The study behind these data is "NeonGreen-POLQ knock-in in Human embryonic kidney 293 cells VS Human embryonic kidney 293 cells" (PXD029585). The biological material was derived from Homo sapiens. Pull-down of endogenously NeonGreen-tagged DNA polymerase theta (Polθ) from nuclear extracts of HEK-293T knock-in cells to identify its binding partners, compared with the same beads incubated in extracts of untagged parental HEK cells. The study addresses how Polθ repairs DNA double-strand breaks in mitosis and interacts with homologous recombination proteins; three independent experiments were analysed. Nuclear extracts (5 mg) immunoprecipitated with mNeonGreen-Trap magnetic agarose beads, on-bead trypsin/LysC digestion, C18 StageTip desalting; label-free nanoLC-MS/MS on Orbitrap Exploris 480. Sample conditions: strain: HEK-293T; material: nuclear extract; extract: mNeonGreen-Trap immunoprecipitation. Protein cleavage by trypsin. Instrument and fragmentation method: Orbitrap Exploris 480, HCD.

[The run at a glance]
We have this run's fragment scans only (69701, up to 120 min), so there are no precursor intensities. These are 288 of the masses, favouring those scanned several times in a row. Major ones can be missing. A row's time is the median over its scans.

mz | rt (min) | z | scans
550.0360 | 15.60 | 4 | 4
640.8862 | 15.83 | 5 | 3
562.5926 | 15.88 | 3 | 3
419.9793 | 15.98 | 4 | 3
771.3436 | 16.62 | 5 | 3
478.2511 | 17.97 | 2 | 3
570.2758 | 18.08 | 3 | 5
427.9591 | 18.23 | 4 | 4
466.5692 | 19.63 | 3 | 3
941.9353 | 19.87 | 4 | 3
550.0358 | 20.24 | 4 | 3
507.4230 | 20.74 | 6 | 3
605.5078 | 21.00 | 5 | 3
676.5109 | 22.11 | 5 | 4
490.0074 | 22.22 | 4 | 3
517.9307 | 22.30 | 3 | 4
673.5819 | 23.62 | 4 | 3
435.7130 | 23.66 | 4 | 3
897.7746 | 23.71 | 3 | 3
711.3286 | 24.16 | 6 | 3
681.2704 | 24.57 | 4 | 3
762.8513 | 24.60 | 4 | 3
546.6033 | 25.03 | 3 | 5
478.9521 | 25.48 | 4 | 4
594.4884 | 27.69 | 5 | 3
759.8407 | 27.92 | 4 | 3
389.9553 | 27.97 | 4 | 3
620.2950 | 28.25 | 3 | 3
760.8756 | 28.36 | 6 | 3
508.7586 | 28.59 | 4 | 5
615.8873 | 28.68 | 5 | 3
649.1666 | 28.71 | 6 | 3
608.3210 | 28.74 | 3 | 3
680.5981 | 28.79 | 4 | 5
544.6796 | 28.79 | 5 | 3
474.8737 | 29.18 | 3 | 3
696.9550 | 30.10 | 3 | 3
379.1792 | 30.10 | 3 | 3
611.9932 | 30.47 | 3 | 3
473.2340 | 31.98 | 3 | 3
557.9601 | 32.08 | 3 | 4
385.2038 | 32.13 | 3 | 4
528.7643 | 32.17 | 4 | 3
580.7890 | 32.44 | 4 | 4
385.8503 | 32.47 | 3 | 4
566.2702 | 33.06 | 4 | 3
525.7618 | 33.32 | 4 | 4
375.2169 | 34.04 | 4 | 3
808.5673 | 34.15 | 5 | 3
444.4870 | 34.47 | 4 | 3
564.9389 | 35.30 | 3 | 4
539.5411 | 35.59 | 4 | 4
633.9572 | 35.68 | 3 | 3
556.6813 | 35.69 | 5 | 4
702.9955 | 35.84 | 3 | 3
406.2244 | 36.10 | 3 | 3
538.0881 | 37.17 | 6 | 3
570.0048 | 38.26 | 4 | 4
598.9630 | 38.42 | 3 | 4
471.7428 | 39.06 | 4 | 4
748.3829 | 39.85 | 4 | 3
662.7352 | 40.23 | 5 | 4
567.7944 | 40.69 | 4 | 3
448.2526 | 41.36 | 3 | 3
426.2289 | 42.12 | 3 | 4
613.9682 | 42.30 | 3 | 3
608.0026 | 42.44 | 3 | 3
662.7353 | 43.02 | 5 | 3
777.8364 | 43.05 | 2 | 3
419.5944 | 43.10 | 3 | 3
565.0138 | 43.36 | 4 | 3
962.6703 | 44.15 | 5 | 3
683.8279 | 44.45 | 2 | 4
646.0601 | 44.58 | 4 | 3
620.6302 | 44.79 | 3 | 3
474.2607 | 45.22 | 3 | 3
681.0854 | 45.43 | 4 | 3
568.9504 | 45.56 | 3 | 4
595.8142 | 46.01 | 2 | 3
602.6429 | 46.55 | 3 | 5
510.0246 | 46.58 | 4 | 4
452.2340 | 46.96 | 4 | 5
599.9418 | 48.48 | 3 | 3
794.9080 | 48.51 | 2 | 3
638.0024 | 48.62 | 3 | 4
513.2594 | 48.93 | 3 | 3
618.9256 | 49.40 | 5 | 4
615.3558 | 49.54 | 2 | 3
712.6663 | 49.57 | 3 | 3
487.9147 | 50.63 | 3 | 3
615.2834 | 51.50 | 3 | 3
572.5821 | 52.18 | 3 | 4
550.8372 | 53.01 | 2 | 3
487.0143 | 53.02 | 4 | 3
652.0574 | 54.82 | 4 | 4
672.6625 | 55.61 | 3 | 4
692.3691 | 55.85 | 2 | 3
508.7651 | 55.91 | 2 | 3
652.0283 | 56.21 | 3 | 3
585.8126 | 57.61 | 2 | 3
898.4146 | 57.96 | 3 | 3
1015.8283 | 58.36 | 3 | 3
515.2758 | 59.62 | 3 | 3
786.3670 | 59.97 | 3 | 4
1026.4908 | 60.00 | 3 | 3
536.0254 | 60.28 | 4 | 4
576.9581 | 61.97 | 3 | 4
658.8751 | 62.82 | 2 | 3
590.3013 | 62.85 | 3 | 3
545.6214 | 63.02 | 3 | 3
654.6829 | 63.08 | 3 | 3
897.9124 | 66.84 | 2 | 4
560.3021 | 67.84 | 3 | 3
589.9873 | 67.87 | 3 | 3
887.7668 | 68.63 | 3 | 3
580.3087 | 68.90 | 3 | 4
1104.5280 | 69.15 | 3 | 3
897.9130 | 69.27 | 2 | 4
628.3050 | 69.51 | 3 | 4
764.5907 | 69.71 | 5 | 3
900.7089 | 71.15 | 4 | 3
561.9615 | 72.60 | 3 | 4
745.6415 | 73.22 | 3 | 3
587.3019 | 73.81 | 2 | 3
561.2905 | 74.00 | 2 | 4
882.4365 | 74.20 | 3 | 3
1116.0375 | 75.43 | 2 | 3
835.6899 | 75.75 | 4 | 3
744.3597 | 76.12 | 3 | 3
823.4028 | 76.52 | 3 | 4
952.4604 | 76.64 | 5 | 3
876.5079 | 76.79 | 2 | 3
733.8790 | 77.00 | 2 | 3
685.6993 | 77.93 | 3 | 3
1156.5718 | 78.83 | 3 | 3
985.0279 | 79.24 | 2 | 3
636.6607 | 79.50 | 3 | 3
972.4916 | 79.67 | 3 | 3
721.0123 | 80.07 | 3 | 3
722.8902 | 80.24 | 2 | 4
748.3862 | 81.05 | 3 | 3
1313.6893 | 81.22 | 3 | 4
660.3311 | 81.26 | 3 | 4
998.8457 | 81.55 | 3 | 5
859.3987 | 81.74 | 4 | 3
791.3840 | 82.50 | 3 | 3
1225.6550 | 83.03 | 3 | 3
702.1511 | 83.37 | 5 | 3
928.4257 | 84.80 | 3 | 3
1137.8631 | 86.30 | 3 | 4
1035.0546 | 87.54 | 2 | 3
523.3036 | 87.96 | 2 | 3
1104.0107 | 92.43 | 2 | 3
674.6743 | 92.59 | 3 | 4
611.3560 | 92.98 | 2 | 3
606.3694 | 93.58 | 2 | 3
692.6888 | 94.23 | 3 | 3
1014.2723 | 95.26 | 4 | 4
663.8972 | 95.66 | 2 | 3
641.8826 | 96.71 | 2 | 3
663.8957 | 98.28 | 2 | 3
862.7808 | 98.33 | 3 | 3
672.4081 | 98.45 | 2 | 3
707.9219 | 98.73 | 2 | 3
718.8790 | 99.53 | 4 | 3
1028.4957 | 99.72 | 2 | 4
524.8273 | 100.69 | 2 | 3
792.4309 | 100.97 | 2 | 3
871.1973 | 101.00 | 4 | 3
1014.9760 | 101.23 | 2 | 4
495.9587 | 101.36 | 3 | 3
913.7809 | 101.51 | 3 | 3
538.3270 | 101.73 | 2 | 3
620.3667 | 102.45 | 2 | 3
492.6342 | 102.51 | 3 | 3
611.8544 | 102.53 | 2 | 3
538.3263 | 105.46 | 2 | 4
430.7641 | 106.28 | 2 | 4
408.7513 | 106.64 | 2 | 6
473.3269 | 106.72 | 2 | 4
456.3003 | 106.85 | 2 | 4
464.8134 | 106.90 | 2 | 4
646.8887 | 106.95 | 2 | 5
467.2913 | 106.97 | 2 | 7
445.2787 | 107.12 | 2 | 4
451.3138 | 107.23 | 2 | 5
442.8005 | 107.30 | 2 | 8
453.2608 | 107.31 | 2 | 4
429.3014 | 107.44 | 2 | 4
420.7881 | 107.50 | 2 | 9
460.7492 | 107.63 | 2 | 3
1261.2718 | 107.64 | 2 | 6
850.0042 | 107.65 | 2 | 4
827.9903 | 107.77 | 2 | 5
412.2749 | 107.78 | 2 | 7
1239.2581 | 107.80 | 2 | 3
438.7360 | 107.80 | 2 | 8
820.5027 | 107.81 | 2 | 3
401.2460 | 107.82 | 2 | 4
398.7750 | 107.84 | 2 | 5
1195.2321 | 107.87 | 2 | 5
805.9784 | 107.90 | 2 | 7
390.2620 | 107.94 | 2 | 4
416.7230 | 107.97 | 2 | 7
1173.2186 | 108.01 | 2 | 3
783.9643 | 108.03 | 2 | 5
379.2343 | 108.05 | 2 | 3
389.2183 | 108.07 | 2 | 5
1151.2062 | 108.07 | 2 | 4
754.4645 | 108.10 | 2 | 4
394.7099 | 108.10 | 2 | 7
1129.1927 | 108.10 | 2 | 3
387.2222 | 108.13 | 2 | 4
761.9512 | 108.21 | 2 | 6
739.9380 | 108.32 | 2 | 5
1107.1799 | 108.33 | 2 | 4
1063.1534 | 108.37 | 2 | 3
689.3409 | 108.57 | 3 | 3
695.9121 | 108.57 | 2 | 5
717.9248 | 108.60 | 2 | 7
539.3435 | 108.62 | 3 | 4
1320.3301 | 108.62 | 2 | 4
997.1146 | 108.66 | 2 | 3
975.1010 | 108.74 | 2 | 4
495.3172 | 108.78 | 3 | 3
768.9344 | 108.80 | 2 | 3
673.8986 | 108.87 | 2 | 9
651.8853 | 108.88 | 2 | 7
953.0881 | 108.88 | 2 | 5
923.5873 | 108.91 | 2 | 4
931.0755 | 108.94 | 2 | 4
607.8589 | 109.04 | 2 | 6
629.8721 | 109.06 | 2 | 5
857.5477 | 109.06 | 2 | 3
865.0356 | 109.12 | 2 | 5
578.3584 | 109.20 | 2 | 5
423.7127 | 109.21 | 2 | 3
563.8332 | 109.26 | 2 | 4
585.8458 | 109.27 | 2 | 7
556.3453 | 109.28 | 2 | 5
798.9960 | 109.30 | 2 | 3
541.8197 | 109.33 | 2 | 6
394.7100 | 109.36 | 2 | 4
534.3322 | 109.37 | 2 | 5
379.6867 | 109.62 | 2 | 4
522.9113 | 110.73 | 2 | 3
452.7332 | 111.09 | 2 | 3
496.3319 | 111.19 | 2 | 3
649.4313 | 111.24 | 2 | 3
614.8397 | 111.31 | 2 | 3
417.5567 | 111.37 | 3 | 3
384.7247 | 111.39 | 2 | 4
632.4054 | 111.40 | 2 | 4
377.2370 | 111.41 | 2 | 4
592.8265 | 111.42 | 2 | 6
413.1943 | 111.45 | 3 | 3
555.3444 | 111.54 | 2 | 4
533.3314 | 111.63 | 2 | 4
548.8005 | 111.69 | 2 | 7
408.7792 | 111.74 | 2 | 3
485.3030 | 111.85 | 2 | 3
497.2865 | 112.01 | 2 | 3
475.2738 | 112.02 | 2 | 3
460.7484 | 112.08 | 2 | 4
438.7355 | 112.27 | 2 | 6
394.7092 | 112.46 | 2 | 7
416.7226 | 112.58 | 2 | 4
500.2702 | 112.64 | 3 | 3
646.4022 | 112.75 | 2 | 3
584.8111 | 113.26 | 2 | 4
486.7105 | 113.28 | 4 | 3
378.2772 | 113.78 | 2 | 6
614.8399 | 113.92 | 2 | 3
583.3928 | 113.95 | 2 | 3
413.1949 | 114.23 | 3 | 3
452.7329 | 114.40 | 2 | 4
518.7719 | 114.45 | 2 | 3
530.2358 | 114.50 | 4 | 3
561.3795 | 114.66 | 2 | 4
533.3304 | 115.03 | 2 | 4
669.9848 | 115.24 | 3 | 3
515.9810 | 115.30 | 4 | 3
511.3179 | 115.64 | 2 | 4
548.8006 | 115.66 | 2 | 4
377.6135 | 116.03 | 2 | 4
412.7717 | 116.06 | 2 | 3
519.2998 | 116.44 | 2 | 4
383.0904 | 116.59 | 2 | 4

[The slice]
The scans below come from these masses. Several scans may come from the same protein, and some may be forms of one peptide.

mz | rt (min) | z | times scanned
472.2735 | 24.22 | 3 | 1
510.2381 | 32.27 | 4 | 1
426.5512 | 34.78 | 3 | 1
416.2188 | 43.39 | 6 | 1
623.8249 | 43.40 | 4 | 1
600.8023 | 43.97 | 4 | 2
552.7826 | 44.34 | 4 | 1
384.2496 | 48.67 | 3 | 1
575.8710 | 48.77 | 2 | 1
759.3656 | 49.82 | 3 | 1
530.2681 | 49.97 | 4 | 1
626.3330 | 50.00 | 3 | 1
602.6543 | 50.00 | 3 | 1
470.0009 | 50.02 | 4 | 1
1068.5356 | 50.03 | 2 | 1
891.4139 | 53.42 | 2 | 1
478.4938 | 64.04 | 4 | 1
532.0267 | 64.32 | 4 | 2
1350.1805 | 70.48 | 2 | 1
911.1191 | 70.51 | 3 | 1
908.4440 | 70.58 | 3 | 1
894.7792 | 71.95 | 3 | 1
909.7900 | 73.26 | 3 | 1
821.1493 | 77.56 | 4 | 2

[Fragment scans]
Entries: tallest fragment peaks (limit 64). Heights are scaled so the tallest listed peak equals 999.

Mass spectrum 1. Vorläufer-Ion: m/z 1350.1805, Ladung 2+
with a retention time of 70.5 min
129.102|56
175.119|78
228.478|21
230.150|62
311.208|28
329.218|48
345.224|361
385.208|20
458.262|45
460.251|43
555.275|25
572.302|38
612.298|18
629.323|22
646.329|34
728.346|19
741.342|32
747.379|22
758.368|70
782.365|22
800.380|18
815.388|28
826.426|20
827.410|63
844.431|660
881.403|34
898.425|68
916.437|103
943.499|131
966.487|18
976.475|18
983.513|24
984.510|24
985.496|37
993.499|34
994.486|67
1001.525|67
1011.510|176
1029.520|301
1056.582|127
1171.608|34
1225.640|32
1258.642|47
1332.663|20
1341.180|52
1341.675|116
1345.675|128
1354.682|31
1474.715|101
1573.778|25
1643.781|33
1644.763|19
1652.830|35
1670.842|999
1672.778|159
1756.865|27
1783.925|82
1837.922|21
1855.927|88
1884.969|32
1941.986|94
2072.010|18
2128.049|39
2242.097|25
Suggested sequence: TKVENGEGTIPVESSDIVPTWDGIR
Match confidence: 0.99
Identified fragments: {"175.12": "y1 +R", "345.22": "y3 +GI", "460.25": "y4 +D", "646.33": "y5 +W", "747.38": "y6 +T", "844.43": "y7 +P", "943.50": "y8 +V", "1056.58": "y9 +I", "1171.61": "y10 +D", "1258.64": "y11 +S", "1345.68": "y12 +S", "1474.72": "y13 +E", "1573.78": "y14 +V", "1670.84": "y15 +P", "1783.93": "y16 +I", "1884.97": "y17 +T", "1941.99": "y18 +G", "2128.05": "y20 +GE", "2242.10": "y21 +N", "230.15": "b2 +TK", "329.22": "b3 +V", "458.26": "b4 +E", "572.30": "b5 +N", "629.32": "b6 +G", "758.37": "b7 +E", "815.39": "b8 +G", "916.44": "b9 +T", "1029.52": "b10 +I", "1225.64": "b12 +PV", "1354.68": "b13 +E", "1643.78": "b16 +SSD", "1756.87": "b17 +I", "1855.93": "b18 +V", "826.43": "y7-H2O", "827.41": "y7-NH3", "1652.83": "y15-H2O", "311.21": "b3-H2O", "555.28": "b5-NH3", "612.30": "b6-NH3", "741.34": "b7-NH3", "898.43": "b9-H2O", "1011.51": "b10-H2O", "1837.92": "b18-H2O", "1001.53": "a10", "1341.18": "precursor-H2O 2+", "1341.68": "precursor-NH3 2+"}

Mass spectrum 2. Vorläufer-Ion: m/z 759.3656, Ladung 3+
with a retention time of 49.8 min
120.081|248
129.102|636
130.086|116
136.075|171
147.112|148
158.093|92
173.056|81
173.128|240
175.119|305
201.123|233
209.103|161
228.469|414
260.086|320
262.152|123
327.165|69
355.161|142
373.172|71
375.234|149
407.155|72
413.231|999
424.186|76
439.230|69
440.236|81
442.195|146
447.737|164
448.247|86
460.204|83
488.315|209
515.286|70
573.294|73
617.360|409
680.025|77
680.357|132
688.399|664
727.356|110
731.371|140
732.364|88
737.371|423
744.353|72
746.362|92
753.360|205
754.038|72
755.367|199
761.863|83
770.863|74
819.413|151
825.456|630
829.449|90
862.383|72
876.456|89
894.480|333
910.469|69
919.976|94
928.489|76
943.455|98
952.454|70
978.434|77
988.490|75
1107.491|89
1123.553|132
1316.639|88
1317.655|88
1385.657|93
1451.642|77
Suggested sequence: GDSLSLKGETVNDC[Dioxidation]HAEIISR
Match confidence: 0.90
Identified fragments: {"175.12": "y1 +R", "262.15": "y2 +S", "375.23": "y3 +I", "488.32": "y4 +I", "617.36": "y5 +E", "688.40": "y6 +A", "825.46": "y7 +H", "413.23": "y7 2+", "952.45": "y17 2+", "173.06": "b2 +GD", "260.09": "b3 +S", "373.17": "b4 +L", "460.20": "b5 +S", "573.29": "b6 +L", "988.49": "b10", "1316.64": "b13 +VND", "1451.64": "b14 +C[Dioxidation]", "158.09": "y1-NH3", "943.46": "y17-H2O 2+", "355.16": "b4-H2O", "442.20": "b5-H2O", "753.36": "precursor-H2O 3+", "173.13": "int(SL-CO)", "201.12": "int(SL)", "209.10": "int(HA)"}

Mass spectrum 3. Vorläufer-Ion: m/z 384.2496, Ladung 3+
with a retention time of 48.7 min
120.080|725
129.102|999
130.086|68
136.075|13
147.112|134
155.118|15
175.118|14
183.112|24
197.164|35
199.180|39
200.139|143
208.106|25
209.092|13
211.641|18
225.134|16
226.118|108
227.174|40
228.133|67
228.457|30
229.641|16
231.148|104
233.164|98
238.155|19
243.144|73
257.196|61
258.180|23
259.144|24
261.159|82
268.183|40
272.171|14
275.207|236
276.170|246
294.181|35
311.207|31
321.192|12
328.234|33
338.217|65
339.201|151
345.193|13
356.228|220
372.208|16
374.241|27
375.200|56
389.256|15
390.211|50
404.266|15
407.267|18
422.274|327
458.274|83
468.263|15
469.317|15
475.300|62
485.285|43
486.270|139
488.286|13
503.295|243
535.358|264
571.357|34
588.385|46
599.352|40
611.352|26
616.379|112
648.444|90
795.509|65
Suggested sequence: KNIFLLFKK
Match confidence: 0.99
Identified fragments: {"147.11": "y1 +K", "275.21": "y2 +K", "422.27": "y3 +F", "211.64": "y3 2+", "535.36": "y4 +L", "268.18": "y4 2+", "648.44": "y5 +L", "795.51": "y6 +F", "243.14": "b2 +KN", "356.23": "b3 +I", "503.30": "b4 +F", "616.38": "b5 +L", "129.10": "y1-H2O", "130.09": "y1-NH3", "257.20": "y2-H2O", "258.18": "y2-NH3", "404.27": "y3-H2O", "225.13": "b2-H2O", "226.12": "b2-NH3", "338.22": "b3-H2O", "339.20": "b3-NH3", "485.29": "b4-H2O", "486.27": "b4-NH3", "599.35": "b5-NH3", "328.23": "a3", "475.30": "a4", "588.39": "a5", "199.18": "int(LL-CO)", "200.14": "int(NI-CO)", "227.17": "int(LL)", "228.13": "int(NI)", "233.16": "int(IF-CO)", "261.16": "int(IF)", "276.17": "int(FK)", "374.24": "int(IFL)", "375.20": "int(NIF)", "389.26": "int(LFK)", "488.29": "int(NIFL)", "120.08": "imm. F"}

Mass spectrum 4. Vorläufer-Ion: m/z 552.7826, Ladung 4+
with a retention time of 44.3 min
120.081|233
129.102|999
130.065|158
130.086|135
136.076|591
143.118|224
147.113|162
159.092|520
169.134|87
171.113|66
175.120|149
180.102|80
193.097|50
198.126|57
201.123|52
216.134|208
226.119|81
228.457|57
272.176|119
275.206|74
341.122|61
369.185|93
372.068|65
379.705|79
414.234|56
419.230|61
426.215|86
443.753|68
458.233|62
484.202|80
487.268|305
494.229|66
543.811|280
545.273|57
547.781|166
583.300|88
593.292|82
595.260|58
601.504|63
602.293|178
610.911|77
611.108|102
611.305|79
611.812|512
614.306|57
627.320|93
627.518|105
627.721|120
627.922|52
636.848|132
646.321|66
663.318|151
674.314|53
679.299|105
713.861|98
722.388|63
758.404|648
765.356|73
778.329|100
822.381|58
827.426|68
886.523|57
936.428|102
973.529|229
Suggested sequence: no reliable match

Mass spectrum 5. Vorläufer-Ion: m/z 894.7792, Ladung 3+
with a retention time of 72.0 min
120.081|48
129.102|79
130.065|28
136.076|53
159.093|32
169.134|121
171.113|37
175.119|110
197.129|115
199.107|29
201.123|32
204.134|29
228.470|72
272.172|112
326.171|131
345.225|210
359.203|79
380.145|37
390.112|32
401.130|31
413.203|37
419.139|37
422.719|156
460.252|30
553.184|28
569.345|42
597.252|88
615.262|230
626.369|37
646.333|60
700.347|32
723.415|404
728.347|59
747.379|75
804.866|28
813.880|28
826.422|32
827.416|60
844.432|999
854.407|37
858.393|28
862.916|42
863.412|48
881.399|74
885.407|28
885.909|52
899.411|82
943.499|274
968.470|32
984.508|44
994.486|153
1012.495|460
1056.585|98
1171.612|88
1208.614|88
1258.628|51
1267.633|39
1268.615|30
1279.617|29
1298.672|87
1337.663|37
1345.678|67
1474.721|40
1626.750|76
Compared with scan 1, this peptide measures about 17.03 Da lighter. Recurring here: that scan's y5, y6, y7, y8, y9, y10, y12 and y13. Moved by the same mass: scan 1's b9 to 899.41, b10 to 1012.50, b12 to 1208.61, b13 to 1337.66, b16 to 1626.75.
Suggested sequence: TKVEN[Ammonia-loss]GEGTIPVESSDIVPTWDGIR
Match confidence: 0.65
Identified fragments: {"175.12": "y1 +R", "345.23": "y3 +GI", "460.25": "y4 +D", "646.33": "y5 +W", "747.38": "y6 +T", "844.43": "y7 +P", "422.72": "y7 2+", "943.50": "y8 +V", "1056.59": "y9 +I", "1171.61": "y10 +D", "1345.68": "y12 +SS", "1474.72": "y13 +E", "899.41": "b9", "1012.50": "b10 +I", "1208.61": "b12 +PV", "1337.66": "b13 +E", "1626.75": "b16 +SSD", "813.88": "b16 2+", "826.42": "y7-H2O", "881.40": "b9-H2O", "994.49": "b10-H2O", "804.87": "b16-H2O 2+", "169.13": "int(PV-CO)", "171.11": "int(GI)", "197.13": "int(PV)", "199.11": "int(PT)", "326.17": "int(PVE)", "413.20": "int(PVES)", "419.14": "int(ESSD)", "615.26": "int(PVESSD)", "159.09": "imm. W"}

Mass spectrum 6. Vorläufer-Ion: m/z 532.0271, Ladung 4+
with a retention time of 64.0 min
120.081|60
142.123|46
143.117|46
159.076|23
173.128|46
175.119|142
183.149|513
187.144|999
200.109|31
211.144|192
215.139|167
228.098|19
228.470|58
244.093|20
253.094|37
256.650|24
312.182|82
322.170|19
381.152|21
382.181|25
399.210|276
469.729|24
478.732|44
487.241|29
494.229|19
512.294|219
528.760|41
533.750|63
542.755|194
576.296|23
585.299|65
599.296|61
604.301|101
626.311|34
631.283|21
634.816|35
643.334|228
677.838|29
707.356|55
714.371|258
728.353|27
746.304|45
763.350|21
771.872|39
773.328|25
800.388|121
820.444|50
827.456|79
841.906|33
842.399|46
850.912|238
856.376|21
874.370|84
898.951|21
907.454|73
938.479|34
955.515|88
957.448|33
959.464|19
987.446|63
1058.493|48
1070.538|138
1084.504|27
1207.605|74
Suggested sequence: TLPLTGSTFHDQIAMLSHR
Match confidence: 0.99
Identified fragments: {"175.12": "y1 +R", "399.21": "y3 +SH", "200.11": "y3 2+", "512.29": "y4 +L", "256.65": "y4 2+", "643.33": "y5 +M", "322.17": "y5 2+", "714.37": "y6 +A", "827.46": "y7 +I", "955.52": "y8 +Q", "1070.54": "y9 +D", "1207.61": "y10 +H", "604.30": "y10 2+", "677.84": "y11 2+ +F", "771.87": "y13 2+ +ST", "800.39": "y14 2+ +G", "850.91": "y15 2+ +T", "215.14": "b2 +TL", "907.45": "b17 2+", "382.18": "y3-NH3", "626.31": "y5-NH3", "938.48": "y8-NH3", "841.91": "y15-H2O 2+", "842.40": "y15-NH3 2+", "898.95": "b17-NH3 2+", "187.14": "a2", "159.08": "int(TG)", "183.15": "int(LP-CO)", "211.14": "int(LP)", "244.09": "int(DQ)", "253.09": "int(HD)", "381.15": "int(HDQ)", "120.08": "imm. F"}

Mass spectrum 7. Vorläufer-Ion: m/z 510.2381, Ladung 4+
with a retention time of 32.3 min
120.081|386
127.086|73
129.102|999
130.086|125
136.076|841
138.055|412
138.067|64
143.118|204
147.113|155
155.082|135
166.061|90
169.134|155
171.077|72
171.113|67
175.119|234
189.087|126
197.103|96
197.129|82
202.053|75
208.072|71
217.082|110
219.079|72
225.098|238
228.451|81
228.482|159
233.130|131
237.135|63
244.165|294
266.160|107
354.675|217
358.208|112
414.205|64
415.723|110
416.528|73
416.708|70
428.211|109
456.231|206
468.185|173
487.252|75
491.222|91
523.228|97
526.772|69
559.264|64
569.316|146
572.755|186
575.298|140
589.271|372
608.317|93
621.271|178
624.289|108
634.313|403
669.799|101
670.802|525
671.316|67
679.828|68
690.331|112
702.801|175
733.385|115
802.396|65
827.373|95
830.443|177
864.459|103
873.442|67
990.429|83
Suggested sequence: AM[Oxidation]ESTESRHYPVFENPK
Match confidence: 0.99
Identified fragments: {"147.11": "y1 +K", "244.17": "y2 +P", "358.21": "y3 +N", "487.25": "y4 +E", "634.31": "y5 +F", "733.39": "y6 +V", "830.44": "y7 +P", "415.72": "y7 2+", "802.40": "y13 2+", "219.08": "b2 +AM[Oxidation]", "523.23": "b9 2+", "129.10": "y1-H2O", "130.09": "y1-NH3", "155.08": "b2-CH4SO", "120.08": "imm. F", "136.08": "imm. Y"}

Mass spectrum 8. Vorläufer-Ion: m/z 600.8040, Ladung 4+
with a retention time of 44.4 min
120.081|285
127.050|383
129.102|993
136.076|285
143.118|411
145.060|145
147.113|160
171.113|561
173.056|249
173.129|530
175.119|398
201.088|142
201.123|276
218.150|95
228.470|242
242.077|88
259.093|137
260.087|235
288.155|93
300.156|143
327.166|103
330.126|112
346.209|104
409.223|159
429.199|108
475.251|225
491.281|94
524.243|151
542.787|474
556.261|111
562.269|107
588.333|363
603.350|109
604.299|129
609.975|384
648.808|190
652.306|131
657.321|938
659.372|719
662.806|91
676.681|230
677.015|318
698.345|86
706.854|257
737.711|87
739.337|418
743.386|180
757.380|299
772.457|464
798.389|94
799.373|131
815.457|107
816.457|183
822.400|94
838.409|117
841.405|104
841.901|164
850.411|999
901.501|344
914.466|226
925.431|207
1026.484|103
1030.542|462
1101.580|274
Against scan 2, this peptide measures about 124.11 Da heavier. The peaks in common include scan 2's b2, b3 and y1.
Suggested sequence: GDSLSLKGETVNDCHAEIISRR
Match confidence: 0.99
Identified fragments: {"175.12": "y1 +R", "491.28": "y8 2+", "542.79": "y9 2+ +C", "657.32": "y11 2+ +ND", "706.85": "y12 2+ +V", "757.38": "y13 2+ +T", "850.41": "y15 2+ +GE", "914.47": "y16 2+ +K", "609.98": "y16 3+", "676.68": "y18 3+ +SL", "743.39": "y20 3+ +SL", "173.06": "b2 +GD", "260.09": "b3 +S", "648.81": "y11-NH3 2+", "698.35": "y12-NH3 2+", "841.41": "y15-H2O 2+", "841.90": "y15-NH3 2+", "242.08": "b3-H2O", "1026.48": "b20-H2O 2+", "145.06": "a2", "288.16": "int(SLS)", "677.02": "y18 3+ isotope"}
Likely also present: NPM[Oxidation]YIHTSVSQDFSR (3+), giving y4 524.24, y5 652.31, y6 739.34, y7 838.41, y8 925.43

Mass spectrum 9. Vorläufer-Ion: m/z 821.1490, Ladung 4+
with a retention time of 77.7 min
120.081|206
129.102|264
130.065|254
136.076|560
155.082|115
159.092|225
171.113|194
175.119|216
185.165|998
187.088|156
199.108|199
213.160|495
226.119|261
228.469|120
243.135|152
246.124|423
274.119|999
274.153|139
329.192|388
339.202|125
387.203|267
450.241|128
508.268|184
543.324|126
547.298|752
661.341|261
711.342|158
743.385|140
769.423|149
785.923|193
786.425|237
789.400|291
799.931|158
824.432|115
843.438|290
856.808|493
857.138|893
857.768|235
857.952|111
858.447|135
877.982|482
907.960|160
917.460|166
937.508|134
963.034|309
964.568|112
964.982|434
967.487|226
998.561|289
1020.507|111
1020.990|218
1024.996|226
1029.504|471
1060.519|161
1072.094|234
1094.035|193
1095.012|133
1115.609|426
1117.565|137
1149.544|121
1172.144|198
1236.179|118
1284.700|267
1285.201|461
Suggested sequence: TKETSVNWCLADGYDLEILDGTRGTVDGPR
Match confidence: 0.90
Identified fragments: {"175.12": "y1 +R", "329.19": "y3 +GP", "508.27": "y10 2+", "743.39": "y14 2+", "799.93": "y15 2+ +L", "967.49": "y18 2+ +GYD", "1025.00": "y19 2+ +D", "1060.52": "y20 2+ +A", "136.08": "imm. Y", "159.09": "imm. W"}

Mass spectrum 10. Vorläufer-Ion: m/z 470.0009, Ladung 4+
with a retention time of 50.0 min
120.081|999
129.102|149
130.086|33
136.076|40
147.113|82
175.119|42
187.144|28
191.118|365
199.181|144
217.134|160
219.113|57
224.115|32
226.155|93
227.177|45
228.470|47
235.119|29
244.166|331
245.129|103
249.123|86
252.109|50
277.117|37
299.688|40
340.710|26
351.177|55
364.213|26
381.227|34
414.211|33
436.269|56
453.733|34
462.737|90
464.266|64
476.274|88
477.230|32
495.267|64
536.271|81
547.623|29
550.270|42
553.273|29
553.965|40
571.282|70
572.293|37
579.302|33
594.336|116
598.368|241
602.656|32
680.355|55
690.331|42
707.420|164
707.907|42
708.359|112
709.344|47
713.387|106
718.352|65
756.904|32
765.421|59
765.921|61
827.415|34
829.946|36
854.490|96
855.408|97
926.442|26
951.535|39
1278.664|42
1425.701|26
Suggested sequence: AFEDGLRHPFIVNHPK
Match confidence: 0.99
Identified fragments: {"147.11": "y1 +K", "244.17": "y2 +P", "381.23": "y3 +H", "191.12": "y3 2+", "495.27": "y4 +N", "594.34": "y5 +V", "707.42": "y6 +I", "854.49": "y7 +F", "951.54": "y8 +P", "476.27": "y8 2+", "707.91": "y12 2+", "765.42": "y13 2+ +D", "829.95": "y14 2+ +E", "602.66": "y15 3+ +F", "219.11": "b2 +AF", "926.44": "b8", "129.10": "y1-H2O", "130.09": "y1-NH3", "226.16": "y2-H2O", "756.90": "y13-NH3 2+", "217.13": "int(PF-CO)", "224.12": "int(NH-CO)", "235.12": "int(HP)", "245.13": "int(PF)", "249.12": "int(FE-CO)", "252.11": "int(NH)", "277.12": "int(FE)", "351.18": "int(VNH)", "464.27": "int(IVNH)", "120.08": "imm. F", "765.92": "y13 2+ isotope"}

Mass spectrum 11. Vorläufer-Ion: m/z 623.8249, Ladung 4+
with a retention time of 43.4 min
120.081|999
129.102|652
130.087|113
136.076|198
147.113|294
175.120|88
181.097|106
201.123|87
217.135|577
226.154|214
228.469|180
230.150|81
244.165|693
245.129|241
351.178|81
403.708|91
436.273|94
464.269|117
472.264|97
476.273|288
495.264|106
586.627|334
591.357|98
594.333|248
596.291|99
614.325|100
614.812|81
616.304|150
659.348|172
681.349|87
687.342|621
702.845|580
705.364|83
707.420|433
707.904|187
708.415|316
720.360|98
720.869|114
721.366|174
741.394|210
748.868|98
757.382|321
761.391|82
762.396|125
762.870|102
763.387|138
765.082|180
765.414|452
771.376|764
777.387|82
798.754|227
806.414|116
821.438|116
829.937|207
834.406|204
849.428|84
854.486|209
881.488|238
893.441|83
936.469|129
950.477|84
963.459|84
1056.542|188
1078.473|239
Against scan 10, the neutral mass is about 615.30 Da heavier. The peaks in common include scan 10's y4, y5, y6, y7, y8 2+, y12 2+, y13 2+ and y14 2+. Shifted by that mass: scan 10's b2 to 834.41 (b8 here).
Suggested sequence: VTRDGSAFEDGLRHPFIVNHPK
Match confidence: 0.99
Identified fragments: {"147.11": "y1 +K", "244.17": "y2 +P", "495.26": "y4 +NH", "594.33": "y5 +V", "707.42": "y6 +I", "854.49": "y7 +F", "476.27": "y8 2+ +P", "707.90": "y12 2+", "765.41": "y13 2+ +D", "829.94": "y14 2+ +E", "201.12": "b2 +VT", "616.30": "b6", "687.34": "b7 +A", "834.41": "b8 +F", "963.46": "b9 +E", "1078.47": "b10 +D", "702.85": "b13 2+ +GLR", "771.38": "b14 2+ +H", "893.44": "b16 2+ +PF", "1056.54": "b19 2+ +IVN", "129.10": "y1-H2O", "130.09": "y1-NH3", "226.15": "y2-H2O", "821.44": "y14-NH3 2+", "762.87": "b14-NH3 2+", "659.35": "a7", "806.41": "a8", "217.14": "int(PF-CO)", "245.13": "int(PF)", "351.18": "int(VNH)", "464.27": "int(GLRH)", "120.08": "imm. F"}

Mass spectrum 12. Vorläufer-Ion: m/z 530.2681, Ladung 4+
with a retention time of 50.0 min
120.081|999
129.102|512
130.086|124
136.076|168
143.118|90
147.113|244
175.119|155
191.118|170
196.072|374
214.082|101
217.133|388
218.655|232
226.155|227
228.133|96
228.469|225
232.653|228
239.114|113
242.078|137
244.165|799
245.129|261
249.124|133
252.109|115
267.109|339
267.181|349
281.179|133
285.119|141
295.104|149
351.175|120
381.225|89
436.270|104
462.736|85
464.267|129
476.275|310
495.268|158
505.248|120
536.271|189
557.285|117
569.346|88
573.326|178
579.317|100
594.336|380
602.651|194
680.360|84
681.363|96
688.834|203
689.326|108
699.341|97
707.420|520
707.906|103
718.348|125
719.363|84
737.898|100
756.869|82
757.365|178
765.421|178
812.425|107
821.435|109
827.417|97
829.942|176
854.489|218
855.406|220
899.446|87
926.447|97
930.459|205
Suggested sequence: DGS[Dehydrated]AFEDGLRHPFIVNHPK
Match confidence: 0.45
Lower-ranked matches: D[Dehydrated]GSAFEDGLRHPFIVNHPK (0.40)
Same sequence; the site is what is uncertain.
Identified fragments (first sequence): {"147.11": "y1 +K", "244.17": "y2 +P", "381.23": "y3 +H", "191.12": "y3 2+", "495.27": "y4 +N", "594.34": "y5 +V", "707.42": "y6 +I", "854.49": "y7 +F", "476.28": "y8 2+ +P", "707.91": "y12 2+", "765.42": "y13 2+ +D", "829.94": "y14 2+ +E", "602.65": "y15 3+ +F", "242.08": "b3 +DGS[Dehydrated]", "129.10": "y1-H2O", "130.09": "y1-NH3", "226.16": "y2-H2O", "821.44": "y14-NH3 2+", "295.10": "b4-H2O", "214.08": "a3", "217.13": "int(PF-CO)", "245.13": "int(PF)", "252.11": "int(NH)", "351.18": "int(VNH)", "120.08": "imm. F"}

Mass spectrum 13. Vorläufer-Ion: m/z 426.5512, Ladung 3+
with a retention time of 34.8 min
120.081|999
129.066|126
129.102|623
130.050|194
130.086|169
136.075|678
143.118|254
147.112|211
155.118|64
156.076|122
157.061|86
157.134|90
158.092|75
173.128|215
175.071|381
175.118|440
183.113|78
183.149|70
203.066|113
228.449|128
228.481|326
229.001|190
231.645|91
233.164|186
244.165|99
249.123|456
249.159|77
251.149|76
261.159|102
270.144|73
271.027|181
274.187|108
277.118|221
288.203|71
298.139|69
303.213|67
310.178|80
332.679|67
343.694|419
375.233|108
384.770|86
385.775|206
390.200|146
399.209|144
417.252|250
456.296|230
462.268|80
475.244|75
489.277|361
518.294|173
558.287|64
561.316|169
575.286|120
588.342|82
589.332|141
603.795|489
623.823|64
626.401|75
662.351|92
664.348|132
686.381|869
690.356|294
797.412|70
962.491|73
Suggested sequence: DSIFEPAKGGEK
Match confidence: 0.99
Identified fragments: {"147.11": "y1 +K", "390.20": "y4 +GGE", "518.29": "y5 +K", "589.33": "y6 +A", "686.38": "y7 +P", "343.69": "y7 2+", "962.49": "y9 +FE", "203.07": "b2 +DS", "129.10": "y1-H2O", "130.09": "y1-NH3", "797.41": "y8-H2O", "399.21": "y8-H2O 2+", "298.14": "b3-H2O", "175.07": "a2", "120.08": "imm. F"}
Likely also present: ARVYAEVNSLR (3+), giving y1 175.12, y2 288.20, y3 375.23, y4 489.28, b5 561.32, y5 588.34, b6 690.36

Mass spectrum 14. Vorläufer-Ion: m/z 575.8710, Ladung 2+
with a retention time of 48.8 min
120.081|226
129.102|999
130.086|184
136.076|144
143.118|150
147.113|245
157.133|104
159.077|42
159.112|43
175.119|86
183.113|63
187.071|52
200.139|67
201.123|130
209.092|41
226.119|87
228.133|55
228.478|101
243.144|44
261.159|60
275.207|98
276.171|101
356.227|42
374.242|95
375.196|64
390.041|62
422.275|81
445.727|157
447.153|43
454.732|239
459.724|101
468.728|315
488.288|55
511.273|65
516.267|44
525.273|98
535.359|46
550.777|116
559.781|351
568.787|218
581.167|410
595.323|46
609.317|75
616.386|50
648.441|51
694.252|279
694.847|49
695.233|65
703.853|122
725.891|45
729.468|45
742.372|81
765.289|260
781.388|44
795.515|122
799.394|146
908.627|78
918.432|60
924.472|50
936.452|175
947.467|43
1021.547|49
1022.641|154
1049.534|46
Same neutral mass as scan 3, at another charge and at about the same time. Shared peaks include scan 3's b3, b5, y1, y2, y3, y4, y5 and y6.
Suggested sequence: KNIFLLFKK
Match confidence: 0.99
Identified fragments: {"147.11": "y1 +K", "275.21": "y2 +K", "422.28": "y3 +F", "535.36": "y4 +L", "648.44": "y5 +L", "795.52": "y6 +F", "1022.64": "y8 +NI", "243.14": "b2 +KN", "356.23": "b3 +I", "616.39": "b5 +FL", "729.47": "b6 +L", "129.10": "y1-H2O", "130.09": "y1-NH3", "226.12": "b2-NH3", "120.08": "imm. F"}

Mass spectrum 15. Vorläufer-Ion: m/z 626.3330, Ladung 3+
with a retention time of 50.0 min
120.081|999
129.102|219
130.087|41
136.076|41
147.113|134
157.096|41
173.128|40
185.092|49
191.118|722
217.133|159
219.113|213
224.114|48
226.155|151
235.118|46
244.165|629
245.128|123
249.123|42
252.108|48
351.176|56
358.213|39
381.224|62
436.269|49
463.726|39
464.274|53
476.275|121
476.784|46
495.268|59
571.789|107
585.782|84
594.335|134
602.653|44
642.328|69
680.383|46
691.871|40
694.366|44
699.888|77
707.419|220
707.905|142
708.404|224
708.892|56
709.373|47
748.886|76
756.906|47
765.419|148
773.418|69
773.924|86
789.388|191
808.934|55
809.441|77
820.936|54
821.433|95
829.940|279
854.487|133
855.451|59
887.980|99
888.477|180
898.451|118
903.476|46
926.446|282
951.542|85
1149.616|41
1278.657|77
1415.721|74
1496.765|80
The same neutral mass as scan 10, at another charge and at about the same time. Shared peaks include that scan's y6, y7, y8, y8 2+, y12 2+, y13 2+, y14 2+ and y15 3+.
Suggested sequence: AFEDGLRHPFIVNHPK
Match confidence: 0.99
Identified fragments: {"147.11": "y1 +K", "244.17": "y2 +P", "381.22": "y3 +H", "191.12": "y3 2+", "495.27": "y4 +N", "594.34": "y5 +V", "707.42": "y6 +I", "854.49": "y7 +F", "951.54": "y8 +P", "476.28": "y8 2+", "707.91": "y12 2+", "765.42": "y13 2+ +D", "829.94": "y14 2+ +E", "903.48": "y15 2+ +F", "602.65": "y15 3+", "219.11": "b2 +AF", "789.39": "b7", "926.45": "b8 +H", "463.73": "b8 2+", "585.78": "b10 2+ +PF", "642.33": "b11 2+ +I", "691.87": "b12 2+ +V", "1496.77": "b13 +N", "748.89": "b13 2+", "129.10": "y1-H2O", "130.09": "y1-NH3", "226.16": "y2-H2O", "756.91": "y13-NH3 2+", "820.94": "y14-H2O 2+", "821.43": "y14-NH3 2+", "898.45": "a8", "217.13": "int(PF-CO)", "224.11": "int(NH-CO)", "235.12": "int(HP)", "245.13": "int(PF)", "252.11": "int(NH)", "351.18": "int(VNH)", "358.21": "int(PFI)", "464.27": "int(GLRH)", "120.08": "imm. F", "708.40": "y12 2+ isotope"}

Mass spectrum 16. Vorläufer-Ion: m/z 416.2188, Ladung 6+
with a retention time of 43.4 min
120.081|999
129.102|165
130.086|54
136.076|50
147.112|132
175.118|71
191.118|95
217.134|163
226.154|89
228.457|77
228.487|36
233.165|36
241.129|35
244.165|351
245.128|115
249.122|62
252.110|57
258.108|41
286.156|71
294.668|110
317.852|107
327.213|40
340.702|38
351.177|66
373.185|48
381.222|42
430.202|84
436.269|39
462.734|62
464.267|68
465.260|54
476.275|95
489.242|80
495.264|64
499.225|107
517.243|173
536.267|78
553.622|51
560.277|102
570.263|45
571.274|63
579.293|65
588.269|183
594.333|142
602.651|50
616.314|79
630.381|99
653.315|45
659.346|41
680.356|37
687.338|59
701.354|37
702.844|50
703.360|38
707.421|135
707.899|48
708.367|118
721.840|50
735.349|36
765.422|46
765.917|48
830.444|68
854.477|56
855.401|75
The same neutral mass as scan 11, at another charge and at about the same time. Recurring here: that scan's y2, y4, y5, y6, y7, y8 2+, y12 2+ and y13 2+.
Suggested sequence: VTRDGSAFEDGLRHPFIVNHPK
Match confidence: 0.99
Identified fragments: {"147.11": "y1 +K", "244.17": "y2 +P", "381.22": "y3 +H", "191.12": "y3 2+", "495.26": "y4 +N", "594.33": "y5 +V", "707.42": "y6 +I", "854.48": "y7 +F", "476.28": "y8 2+ +P", "317.85": "y8 3+", "707.90": "y12 2+", "765.42": "y13 2+ +D", "553.62": "y14 3+ +E", "602.65": "y15 3+ +F", "616.31": "b6", "687.34": "b7 +A", "702.84": "b13 2+", "129.10": "y1-H2O", "130.09": "y1-NH3", "226.15": "y2-H2O", "659.35": "a7", "217.13": "int(PF-CO)", "245.13": "int(PF)", "252.11": "int(NH)", "327.21": "int(GLR)", "351.18": "int(VNH)", "373.19": "int(TRD)", "430.20": "int(TRDG)", "120.08": "imm. F", "765.92": "y13 2+ isotope"}

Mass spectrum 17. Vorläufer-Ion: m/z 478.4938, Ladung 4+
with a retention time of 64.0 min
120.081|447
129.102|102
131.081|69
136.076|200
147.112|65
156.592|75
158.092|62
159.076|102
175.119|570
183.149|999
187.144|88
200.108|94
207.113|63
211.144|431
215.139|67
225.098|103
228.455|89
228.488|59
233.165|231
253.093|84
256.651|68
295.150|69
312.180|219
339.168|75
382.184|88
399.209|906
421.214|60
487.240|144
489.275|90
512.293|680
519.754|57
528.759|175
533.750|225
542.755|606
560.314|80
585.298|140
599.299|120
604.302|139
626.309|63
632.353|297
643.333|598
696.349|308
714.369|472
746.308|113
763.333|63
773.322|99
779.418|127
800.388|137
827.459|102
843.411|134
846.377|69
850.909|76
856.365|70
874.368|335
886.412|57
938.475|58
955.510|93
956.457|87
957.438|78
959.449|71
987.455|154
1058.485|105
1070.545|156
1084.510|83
Against scan 6, this peptide measures about 214.13 Da lighter. Recurring here: scan 6's y4 2+, y5, y6, y7, y8, y9, y10 2+ and y15 2+. Shifted by that mass, divided by the ion's charge: scan 6's b17 2+ to 800.39 (b15 2+ here).
Suggested sequence: PLTGSTFHDQIAMLSHR
Match confidence: 0.99
Identified fragments: {"175.12": "y1 +R", "312.18": "y2 +H", "156.59": "y2 2+", "399.21": "y3 +S", "200.11": "y3 2+", "512.29": "y4 +L", "256.65": "y4 2+", "643.33": "y5 +M", "714.37": "y6 +A", "827.46": "y7 +I", "955.51": "y8 +Q", "1070.55": "y9 +D", "604.30": "y10 2+ +H", "850.91": "y15 2+", "211.14": "b2 +PL", "421.21": "b8 2+", "956.46": "b9 +D", "1084.51": "b10 +Q", "542.76": "b10 2+", "599.30": "b11 2+ +I", "800.39": "b15 2+", "158.09": "y1-NH3", "295.15": "y2-NH3", "382.18": "y3-NH3", "626.31": "y5-NH3", "938.48": "y8-NH3", "533.75": "b10-H2O 2+", "183.15": "a2", "131.08": "int(TG-CO)", "159.08": "int(TG)", "187.14": "int(LT-CO)", "215.14": "int(LT)", "225.10": "int(SH)", "253.09": "int(HD)", "120.08": "imm. F"}

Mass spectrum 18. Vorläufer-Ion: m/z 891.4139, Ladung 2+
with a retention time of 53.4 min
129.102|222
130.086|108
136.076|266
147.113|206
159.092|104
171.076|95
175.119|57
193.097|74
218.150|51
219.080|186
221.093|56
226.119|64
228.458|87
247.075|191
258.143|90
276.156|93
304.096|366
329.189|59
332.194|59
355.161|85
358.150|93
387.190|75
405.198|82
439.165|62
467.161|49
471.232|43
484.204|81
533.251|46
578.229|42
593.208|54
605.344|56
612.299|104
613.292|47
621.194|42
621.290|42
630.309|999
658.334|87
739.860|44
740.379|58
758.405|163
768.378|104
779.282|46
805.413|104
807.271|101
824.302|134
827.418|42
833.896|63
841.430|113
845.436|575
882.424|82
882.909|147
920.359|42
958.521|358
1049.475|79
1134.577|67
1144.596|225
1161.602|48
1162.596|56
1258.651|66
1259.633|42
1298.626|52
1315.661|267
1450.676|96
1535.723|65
Suggested sequence: DMGYGNWISKPQEEK
Match confidence: 0.99
Identified fragments: {"147.11": "y1 +K", "276.16": "y2 +E", "405.20": "y3 +E", "533.25": "y4 +Q", "630.31": "y5 +P", "758.41": "y6 +K", "845.44": "y7 +S", "958.52": "y8 +I", "1144.60": "y9 +W", "1258.65": "y10 +N", "1315.66": "y11 +G", "658.33": "y11 2+", "739.86": "y12 2+ +Y", "768.38": "y13 2+ +G", "833.90": "y14 2+ +M", "247.08": "b2 +DM", "304.10": "b3 +G", "467.16": "b4 +Y", "824.30": "b7 +GNW", "129.10": "y1-H2O", "130.09": "y1-NH3", "258.14": "y2-H2O", "387.19": "y3-H2O", "612.30": "y5-H2O", "827.42": "y7-H2O", "1298.63": "y11-NH3", "621.19": "b6-NH3", "807.27": "b7-NH3", "920.36": "b8-NH3", "219.08": "a2", "439.17": "a4", "193.10": "int(GY-CO)", "221.09": "int(GY)", "226.12": "int(PQ)", "355.16": "int(PQE)", "358.15": "int(GNW)", "471.23": "int(GNWI)", "484.20": "int(PQEE)", "136.08": "imm. Y", "159.09": "imm. W"}

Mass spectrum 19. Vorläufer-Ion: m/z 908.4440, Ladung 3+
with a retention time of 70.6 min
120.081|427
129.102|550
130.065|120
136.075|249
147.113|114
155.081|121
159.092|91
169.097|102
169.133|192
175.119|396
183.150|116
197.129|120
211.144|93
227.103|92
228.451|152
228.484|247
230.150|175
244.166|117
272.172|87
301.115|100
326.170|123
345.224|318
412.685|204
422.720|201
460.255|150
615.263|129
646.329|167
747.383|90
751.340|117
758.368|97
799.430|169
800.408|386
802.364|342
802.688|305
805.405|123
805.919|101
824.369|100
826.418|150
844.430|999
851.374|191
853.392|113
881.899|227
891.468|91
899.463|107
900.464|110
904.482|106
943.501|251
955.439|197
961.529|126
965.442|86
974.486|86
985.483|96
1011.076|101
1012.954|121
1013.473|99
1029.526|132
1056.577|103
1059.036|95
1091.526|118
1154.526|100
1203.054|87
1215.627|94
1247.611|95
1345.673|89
Compared with scan 1, the neutral mass is about 23.96 Da heavier. Shared peaks include scan 1's y3, y4, y5, y6, y7, y8, y9 and y12.
Suggested sequence: TKVENGEGTIPVESSDIVPTWDGIR, carrying an aluminium ion in place of three protons (+23.958 Da) at an undetermined site
Match confidence: 0.90
Identified fragments: {"175.12": "y1 +R", "345.22": "y3 +GI", "460.26": "y4 +D", "646.33": "y5 +W", "747.38": "y6 +T", "844.43": "y7 +P", "422.72": "y7 2+", "943.50": "y8 +V", "1056.58": "y9 +I", "1345.67": "y12 +SSD", "230.15": "b2 +TK", "758.37": "b7", "1029.53": "b10 +GTI", "826.42": "y7-H2O", "881.90": "b17-H2O 2+", "301.12": "int(ENG)", "159.09": "imm. W"}

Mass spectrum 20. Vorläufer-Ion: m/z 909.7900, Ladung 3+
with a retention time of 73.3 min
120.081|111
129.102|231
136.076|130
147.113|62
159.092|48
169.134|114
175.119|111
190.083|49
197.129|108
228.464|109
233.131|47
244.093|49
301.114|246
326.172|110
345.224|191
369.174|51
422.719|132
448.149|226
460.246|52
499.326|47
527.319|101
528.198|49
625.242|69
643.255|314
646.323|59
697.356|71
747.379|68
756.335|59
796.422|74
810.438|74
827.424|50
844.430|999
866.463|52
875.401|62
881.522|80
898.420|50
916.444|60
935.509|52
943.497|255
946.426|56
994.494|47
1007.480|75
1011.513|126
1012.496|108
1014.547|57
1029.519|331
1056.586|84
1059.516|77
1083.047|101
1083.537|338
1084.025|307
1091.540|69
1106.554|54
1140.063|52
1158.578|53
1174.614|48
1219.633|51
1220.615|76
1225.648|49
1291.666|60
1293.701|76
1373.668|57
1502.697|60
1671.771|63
Suggested sequence: TKVENGEGTIPVES[Formyl]SDIVPTWDGIR
Match confidence: 0.45
Lower-ranked matches: TKVENGEGTIPVESS[Formyl]DIVPTWDGIR (0.45)
Same sequence; the site is what is uncertain.
Identified fragments (first sequence): {"175.12": "y1 +R", "345.22": "y3 +GI", "460.25": "y4 +D", "646.32": "y5 +W", "747.38": "y6 +T", "844.43": "y7 +P", "422.72": "y7 2+", "943.50": "y8 +V", "1056.59": "y9 +I", "1373.67": "y12 +S[Formyl]SD", "1502.70": "y13 +E", "916.44": "b9", "1029.52": "b10 +I", "1225.65": "b12 +PV", "1671.77": "b16", "898.42": "b9-H2O", "1011.51": "b10-H2O", "1012.50": "b10-NH3", "244.09": "int(GEG)", "301.11": "int(ENG)", "326.17": "int(PVE)", "643.26": "int(PVES[Formyl]SD)", "159.09": "imm. W"}

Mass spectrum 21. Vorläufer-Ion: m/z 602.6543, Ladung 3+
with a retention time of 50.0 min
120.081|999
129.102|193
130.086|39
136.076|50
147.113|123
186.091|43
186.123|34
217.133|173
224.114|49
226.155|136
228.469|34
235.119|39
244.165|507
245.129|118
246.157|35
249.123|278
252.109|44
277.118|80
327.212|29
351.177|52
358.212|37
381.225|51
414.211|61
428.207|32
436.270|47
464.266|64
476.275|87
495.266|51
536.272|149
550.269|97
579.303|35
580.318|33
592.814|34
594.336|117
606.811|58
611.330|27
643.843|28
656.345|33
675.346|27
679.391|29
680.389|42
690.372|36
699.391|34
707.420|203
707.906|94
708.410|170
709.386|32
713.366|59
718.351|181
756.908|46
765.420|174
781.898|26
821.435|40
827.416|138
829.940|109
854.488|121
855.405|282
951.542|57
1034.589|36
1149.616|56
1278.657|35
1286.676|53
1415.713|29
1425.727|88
Against scan 10, the neutral mass is about 71.03 Da lighter. The peaks in common include that scan's y5, y6, y7, y8, y8 2+, y12 2+, y13 2+ and y14 2+. Moved by the same mass: that scan's b8 to 855.41 (b7 here).
Suggested sequence: FEDGLRHPFIVNHPK
Match confidence: 0.99
Identified fragments: {"147.11": "y1 +K", "244.17": "y2 +P", "381.23": "y3 +H", "495.27": "y4 +N", "594.34": "y5 +V", "707.42": "y6 +I", "854.49": "y7 +F", "951.54": "y8 +P", "476.28": "y8 2+", "679.39": "y11 2+ +LRH", "707.91": "y12 2+ +G", "765.42": "y13 2+ +D", "829.94": "y14 2+ +E", "277.12": "b2 +FE", "718.35": "b6", "855.41": "b7 +H", "428.21": "b7 2+", "550.27": "b9 2+ +PF", "606.81": "b10 2+ +I", "656.35": "b11 2+ +V", "1425.73": "b12 +N", "713.37": "b12 2+", "781.90": "b13 2+ +H", "129.10": "y1-H2O", "130.09": "y1-NH3", "226.16": "y2-H2O", "699.39": "y12-NH3 2+", "756.91": "y13-NH3 2+", "821.44": "y14-NH3 2+", "249.12": "a2", "827.42": "a7", "217.13": "int(PF-CO)", "224.11": "int(NH-CO)", "235.12": "int(HP)", "245.13": "int(PF)", "252.11": "int(NH)", "327.21": "int(GLR)", "351.18": "int(VNH)", "358.21": "int(PFI)", "120.08": "imm. F"}

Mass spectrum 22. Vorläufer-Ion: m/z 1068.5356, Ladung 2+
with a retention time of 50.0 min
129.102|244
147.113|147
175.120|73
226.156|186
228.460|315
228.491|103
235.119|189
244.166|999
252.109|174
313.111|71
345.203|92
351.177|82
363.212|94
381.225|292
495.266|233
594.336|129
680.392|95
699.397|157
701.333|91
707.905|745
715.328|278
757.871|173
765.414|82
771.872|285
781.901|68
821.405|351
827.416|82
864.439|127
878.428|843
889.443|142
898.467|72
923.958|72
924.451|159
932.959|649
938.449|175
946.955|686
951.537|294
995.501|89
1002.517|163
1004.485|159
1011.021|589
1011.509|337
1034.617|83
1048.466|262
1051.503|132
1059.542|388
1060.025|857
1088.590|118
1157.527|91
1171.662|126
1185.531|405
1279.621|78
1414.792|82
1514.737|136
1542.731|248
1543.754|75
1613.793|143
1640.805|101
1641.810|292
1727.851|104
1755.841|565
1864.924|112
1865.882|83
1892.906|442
Relative to scan 15, the neutral mass is about 259.08 Da heavier. The peaks in common include that scan's y1, y2, y3, y4, y5, y8, y12 2+ and y13 2+. Moved by the same mass, divided by the ion's charge: that scan's b7 to 1048.47 (b10 here), b8 to 1185.53 (b11 here), b10 2+ to 715.33 (b13 2+ here), b11 2+ to 771.87 (b14 2+ here), b12 2+ to 821.41 (b15 2+ here).
Suggested sequence: DGSAFEDGLRHPFIVNHPK
Match confidence: 0.99
Identified fragments: {"147.11": "y1 +K", "244.17": "y2 +P", "381.23": "y3 +H", "495.27": "y4 +N", "594.34": "y5 +V", "951.54": "y8 +PFI", "1088.59": "y9 +H", "1414.79": "y12 +GLR", "707.91": "y12 2+", "765.41": "y13 2+ +D", "1011.02": "y18 2+", "1048.47": "b10", "1185.53": "b11 +H", "715.33": "b13 2+ +PF", "1542.73": "b14 +I", "771.87": "b14 2+", "1641.81": "b15 +V", "821.41": "b15 2+", "1755.84": "b16 +N", "878.43": "b16 2+", "1892.91": "b17 +H", "946.96": "b17 2+", "129.10": "y1-H2O", "226.16": "y2-H2O", "363.21": "y3-H2O", "699.40": "y12-NH3 2+", "1002.52": "y18-NH3 2+", "313.11": "b4-H2O", "938.45": "b17-NH3 2+", "1157.53": "a11", "1514.74": "a14", "1727.85": "a16", "1059.54": "precursor-H2O 2+", "1060.03": "precursor-NH3 2+", "235.12": "int(HP)", "252.11": "int(NH)", "351.18": "int(VNH)"}

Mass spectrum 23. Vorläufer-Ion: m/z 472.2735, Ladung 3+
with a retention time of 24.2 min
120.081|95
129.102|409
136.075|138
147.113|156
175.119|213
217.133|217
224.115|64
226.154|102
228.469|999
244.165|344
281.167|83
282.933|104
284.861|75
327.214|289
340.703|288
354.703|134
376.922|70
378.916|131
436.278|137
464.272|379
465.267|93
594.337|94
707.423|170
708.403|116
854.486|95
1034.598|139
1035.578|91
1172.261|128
Compared with scan 21, this peptide measures about 391.14 Da lighter. Shared peaks include scan 21's y1, y2, y5, y6 and y7. Shifted by that mass, divided by the ion's charge: scan 21's b6 to 327.21 (b3 here), b7 to 464.27 (b4 here), b9 2+ to 354.70 (b6 2+ here), b12 to 1034.60 (b9 here).
Suggested sequence: GLRHPFIVNHPK
Match confidence: 0.99
Identified fragments: {"147.11": "y1 +K", "244.17": "y2 +P", "594.34": "y5 +VNH", "707.42": "y6 +I", "854.49": "y7 +F", "327.21": "b3 +GLR", "464.27": "b4 +H", "281.17": "b5 2+ +P", "708.40": "b6 +F", "354.70": "b6 2+", "1034.60": "b9 +IVN", "129.10": "y1-H2O", "226.15": "y2-H2O", "436.28": "a4", "120.08": "imm. F"}

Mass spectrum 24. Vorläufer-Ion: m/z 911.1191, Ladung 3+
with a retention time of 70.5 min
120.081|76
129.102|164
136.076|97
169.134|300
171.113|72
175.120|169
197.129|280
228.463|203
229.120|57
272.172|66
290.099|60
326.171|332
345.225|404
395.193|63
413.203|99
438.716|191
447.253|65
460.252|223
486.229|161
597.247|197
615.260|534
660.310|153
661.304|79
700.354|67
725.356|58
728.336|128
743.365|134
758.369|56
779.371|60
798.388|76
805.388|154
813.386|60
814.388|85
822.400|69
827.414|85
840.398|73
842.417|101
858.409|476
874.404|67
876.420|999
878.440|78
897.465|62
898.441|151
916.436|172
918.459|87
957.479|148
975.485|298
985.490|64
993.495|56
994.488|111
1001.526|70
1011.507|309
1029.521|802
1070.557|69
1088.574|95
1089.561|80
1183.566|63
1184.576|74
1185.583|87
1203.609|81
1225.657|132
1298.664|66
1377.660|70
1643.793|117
Against scan 1, the neutral mass is about 31.99 Da heavier. Shared peaks include scan 1's b7, b9, b10, b12, b16, y1, y3 and y4. Moved by the same mass: scan 1's y6 to 779.37, y7 to 876.42, y8 to 975.49, y9 to 1088.57, y10 to 1203.61.
Suggested sequence: TKVENGEGTIPVESSDIVPTW[Dioxidation]DGIR
Match confidence: 0.90
Identified fragments: {"175.12": "y1 +R", "345.23": "y3 +GI", "460.25": "y4 +D", "779.37": "y6 +TW[Dioxidation]", "876.42": "y7 +P", "438.72": "y7 2+", "975.49": "y8 +V", "1088.57": "y9 +I", "1203.61": "y10 +D", "1377.66": "y12 +SS", "758.37": "b7", "916.44": "b9 +GT", "1029.52": "b10 +I", "1225.66": "b12 +PV", "1643.79": "b16", "822.40": "b16 2+", "660.31": "y5-H2O", "661.30": "y5-NH3", "858.41": "y7-H2O", "957.48": "y8-H2O", "1070.56": "y9-H2O", "1185.58": "y10-H2O", "898.44": "b9-H2O", "1011.51": "b10-H2O", "813.39": "b16-H2O 2+", "1001.53": "a10", "169.13": "int(PV-CO)", "171.11": "int(GI)", "197.13": "int(PV)", "229.12": "int(VE)", "290.10": "int(SSD)", "326.17": "int(PVE)", "413.20": "int(PVES)", "615.26": "int(PVESSD)"}

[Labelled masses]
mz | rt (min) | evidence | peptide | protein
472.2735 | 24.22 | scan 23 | GLRHPFIVNHPK | ADAR
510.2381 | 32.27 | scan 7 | AM[Oxidation]ESTESRHYPVFENPK | ADAR
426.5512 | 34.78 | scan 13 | DSIFEPAKGGEK | ADAR
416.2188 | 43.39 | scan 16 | VTRDGSAFEDGLRHPFIVNHPK | ADAR
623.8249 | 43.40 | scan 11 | VTRDGSAFEDGLRHPFIVNHPK | ADAR
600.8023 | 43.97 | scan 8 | GDSLSLKGETVNDCHAEIISRR | ADAR
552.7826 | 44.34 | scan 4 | unknown | -
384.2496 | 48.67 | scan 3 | KNIFLLFKK | ADAR
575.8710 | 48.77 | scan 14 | KNIFLLFKK | ADAR
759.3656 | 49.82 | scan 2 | GDSLSLKGETVNDC[Dioxidation]HAEIISR | ADAR
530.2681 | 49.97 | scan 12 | DGS[Dehydrated]AFEDGLRHPFIVNHPK (site uncertain) | ADAR
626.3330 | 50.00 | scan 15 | AFEDGLRHPFIVNHPK | ADAR
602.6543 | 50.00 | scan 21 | FEDGLRHPFIVNHPK | ADAR
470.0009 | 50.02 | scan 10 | AFEDGLRHPFIVNHPK | ADAR
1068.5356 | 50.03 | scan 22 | DGSAFEDGLRHPFIVNHPK | ADAR
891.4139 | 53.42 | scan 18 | DMGYGNWISKPQEEK | ADAR
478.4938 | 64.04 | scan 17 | PLTGSTFHDQIAMLSHR | ADAR
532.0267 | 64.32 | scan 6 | TLPLTGSTFHDQIAMLSHR | ADAR
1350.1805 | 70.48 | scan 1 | TKVENGEGTIPVESSDIVPTWDGIR | ADAR
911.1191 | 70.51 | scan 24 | TKVENGEGTIPVESSDIVPTW[Dioxidation]DGIR | ADAR
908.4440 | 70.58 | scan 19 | TKVENGEGTIPVESSDIVPTWDGIR plus an aluminium ion in place of three protons (+23.958 Da), site not determined | ADAR
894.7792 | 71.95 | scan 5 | TKVEN[Ammonia-loss]GEGTIPVESSDIVPTWDGIR (uncertain) | ADAR, if the peptide is right
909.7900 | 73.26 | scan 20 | TKVENGEGTIPVES[Formyl]SDIVPTWDGIR (site uncertain) | ADAR
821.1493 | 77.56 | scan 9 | TKETSVNWCLADGYDLEILDGTRGTVDGPR | ADAR

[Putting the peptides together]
- Scans 1, 2, 3, 6, 7, 8, 9, 10, 11, 12, 13, 14, 15, 16, 17, 18, 19, 20, 21, 22, 23 and 24: 15 peptides of Double-stranded RNA-specific adenosine deaminase (ADAR, P55265). These scans cover residues 832-850, 896-917, 937-948, 980-996, 1002-1026, 1084-1105, 1121-1150, 1159-1167 and 1205-1219 of its 1226 residues. Scan 5 may belong here too.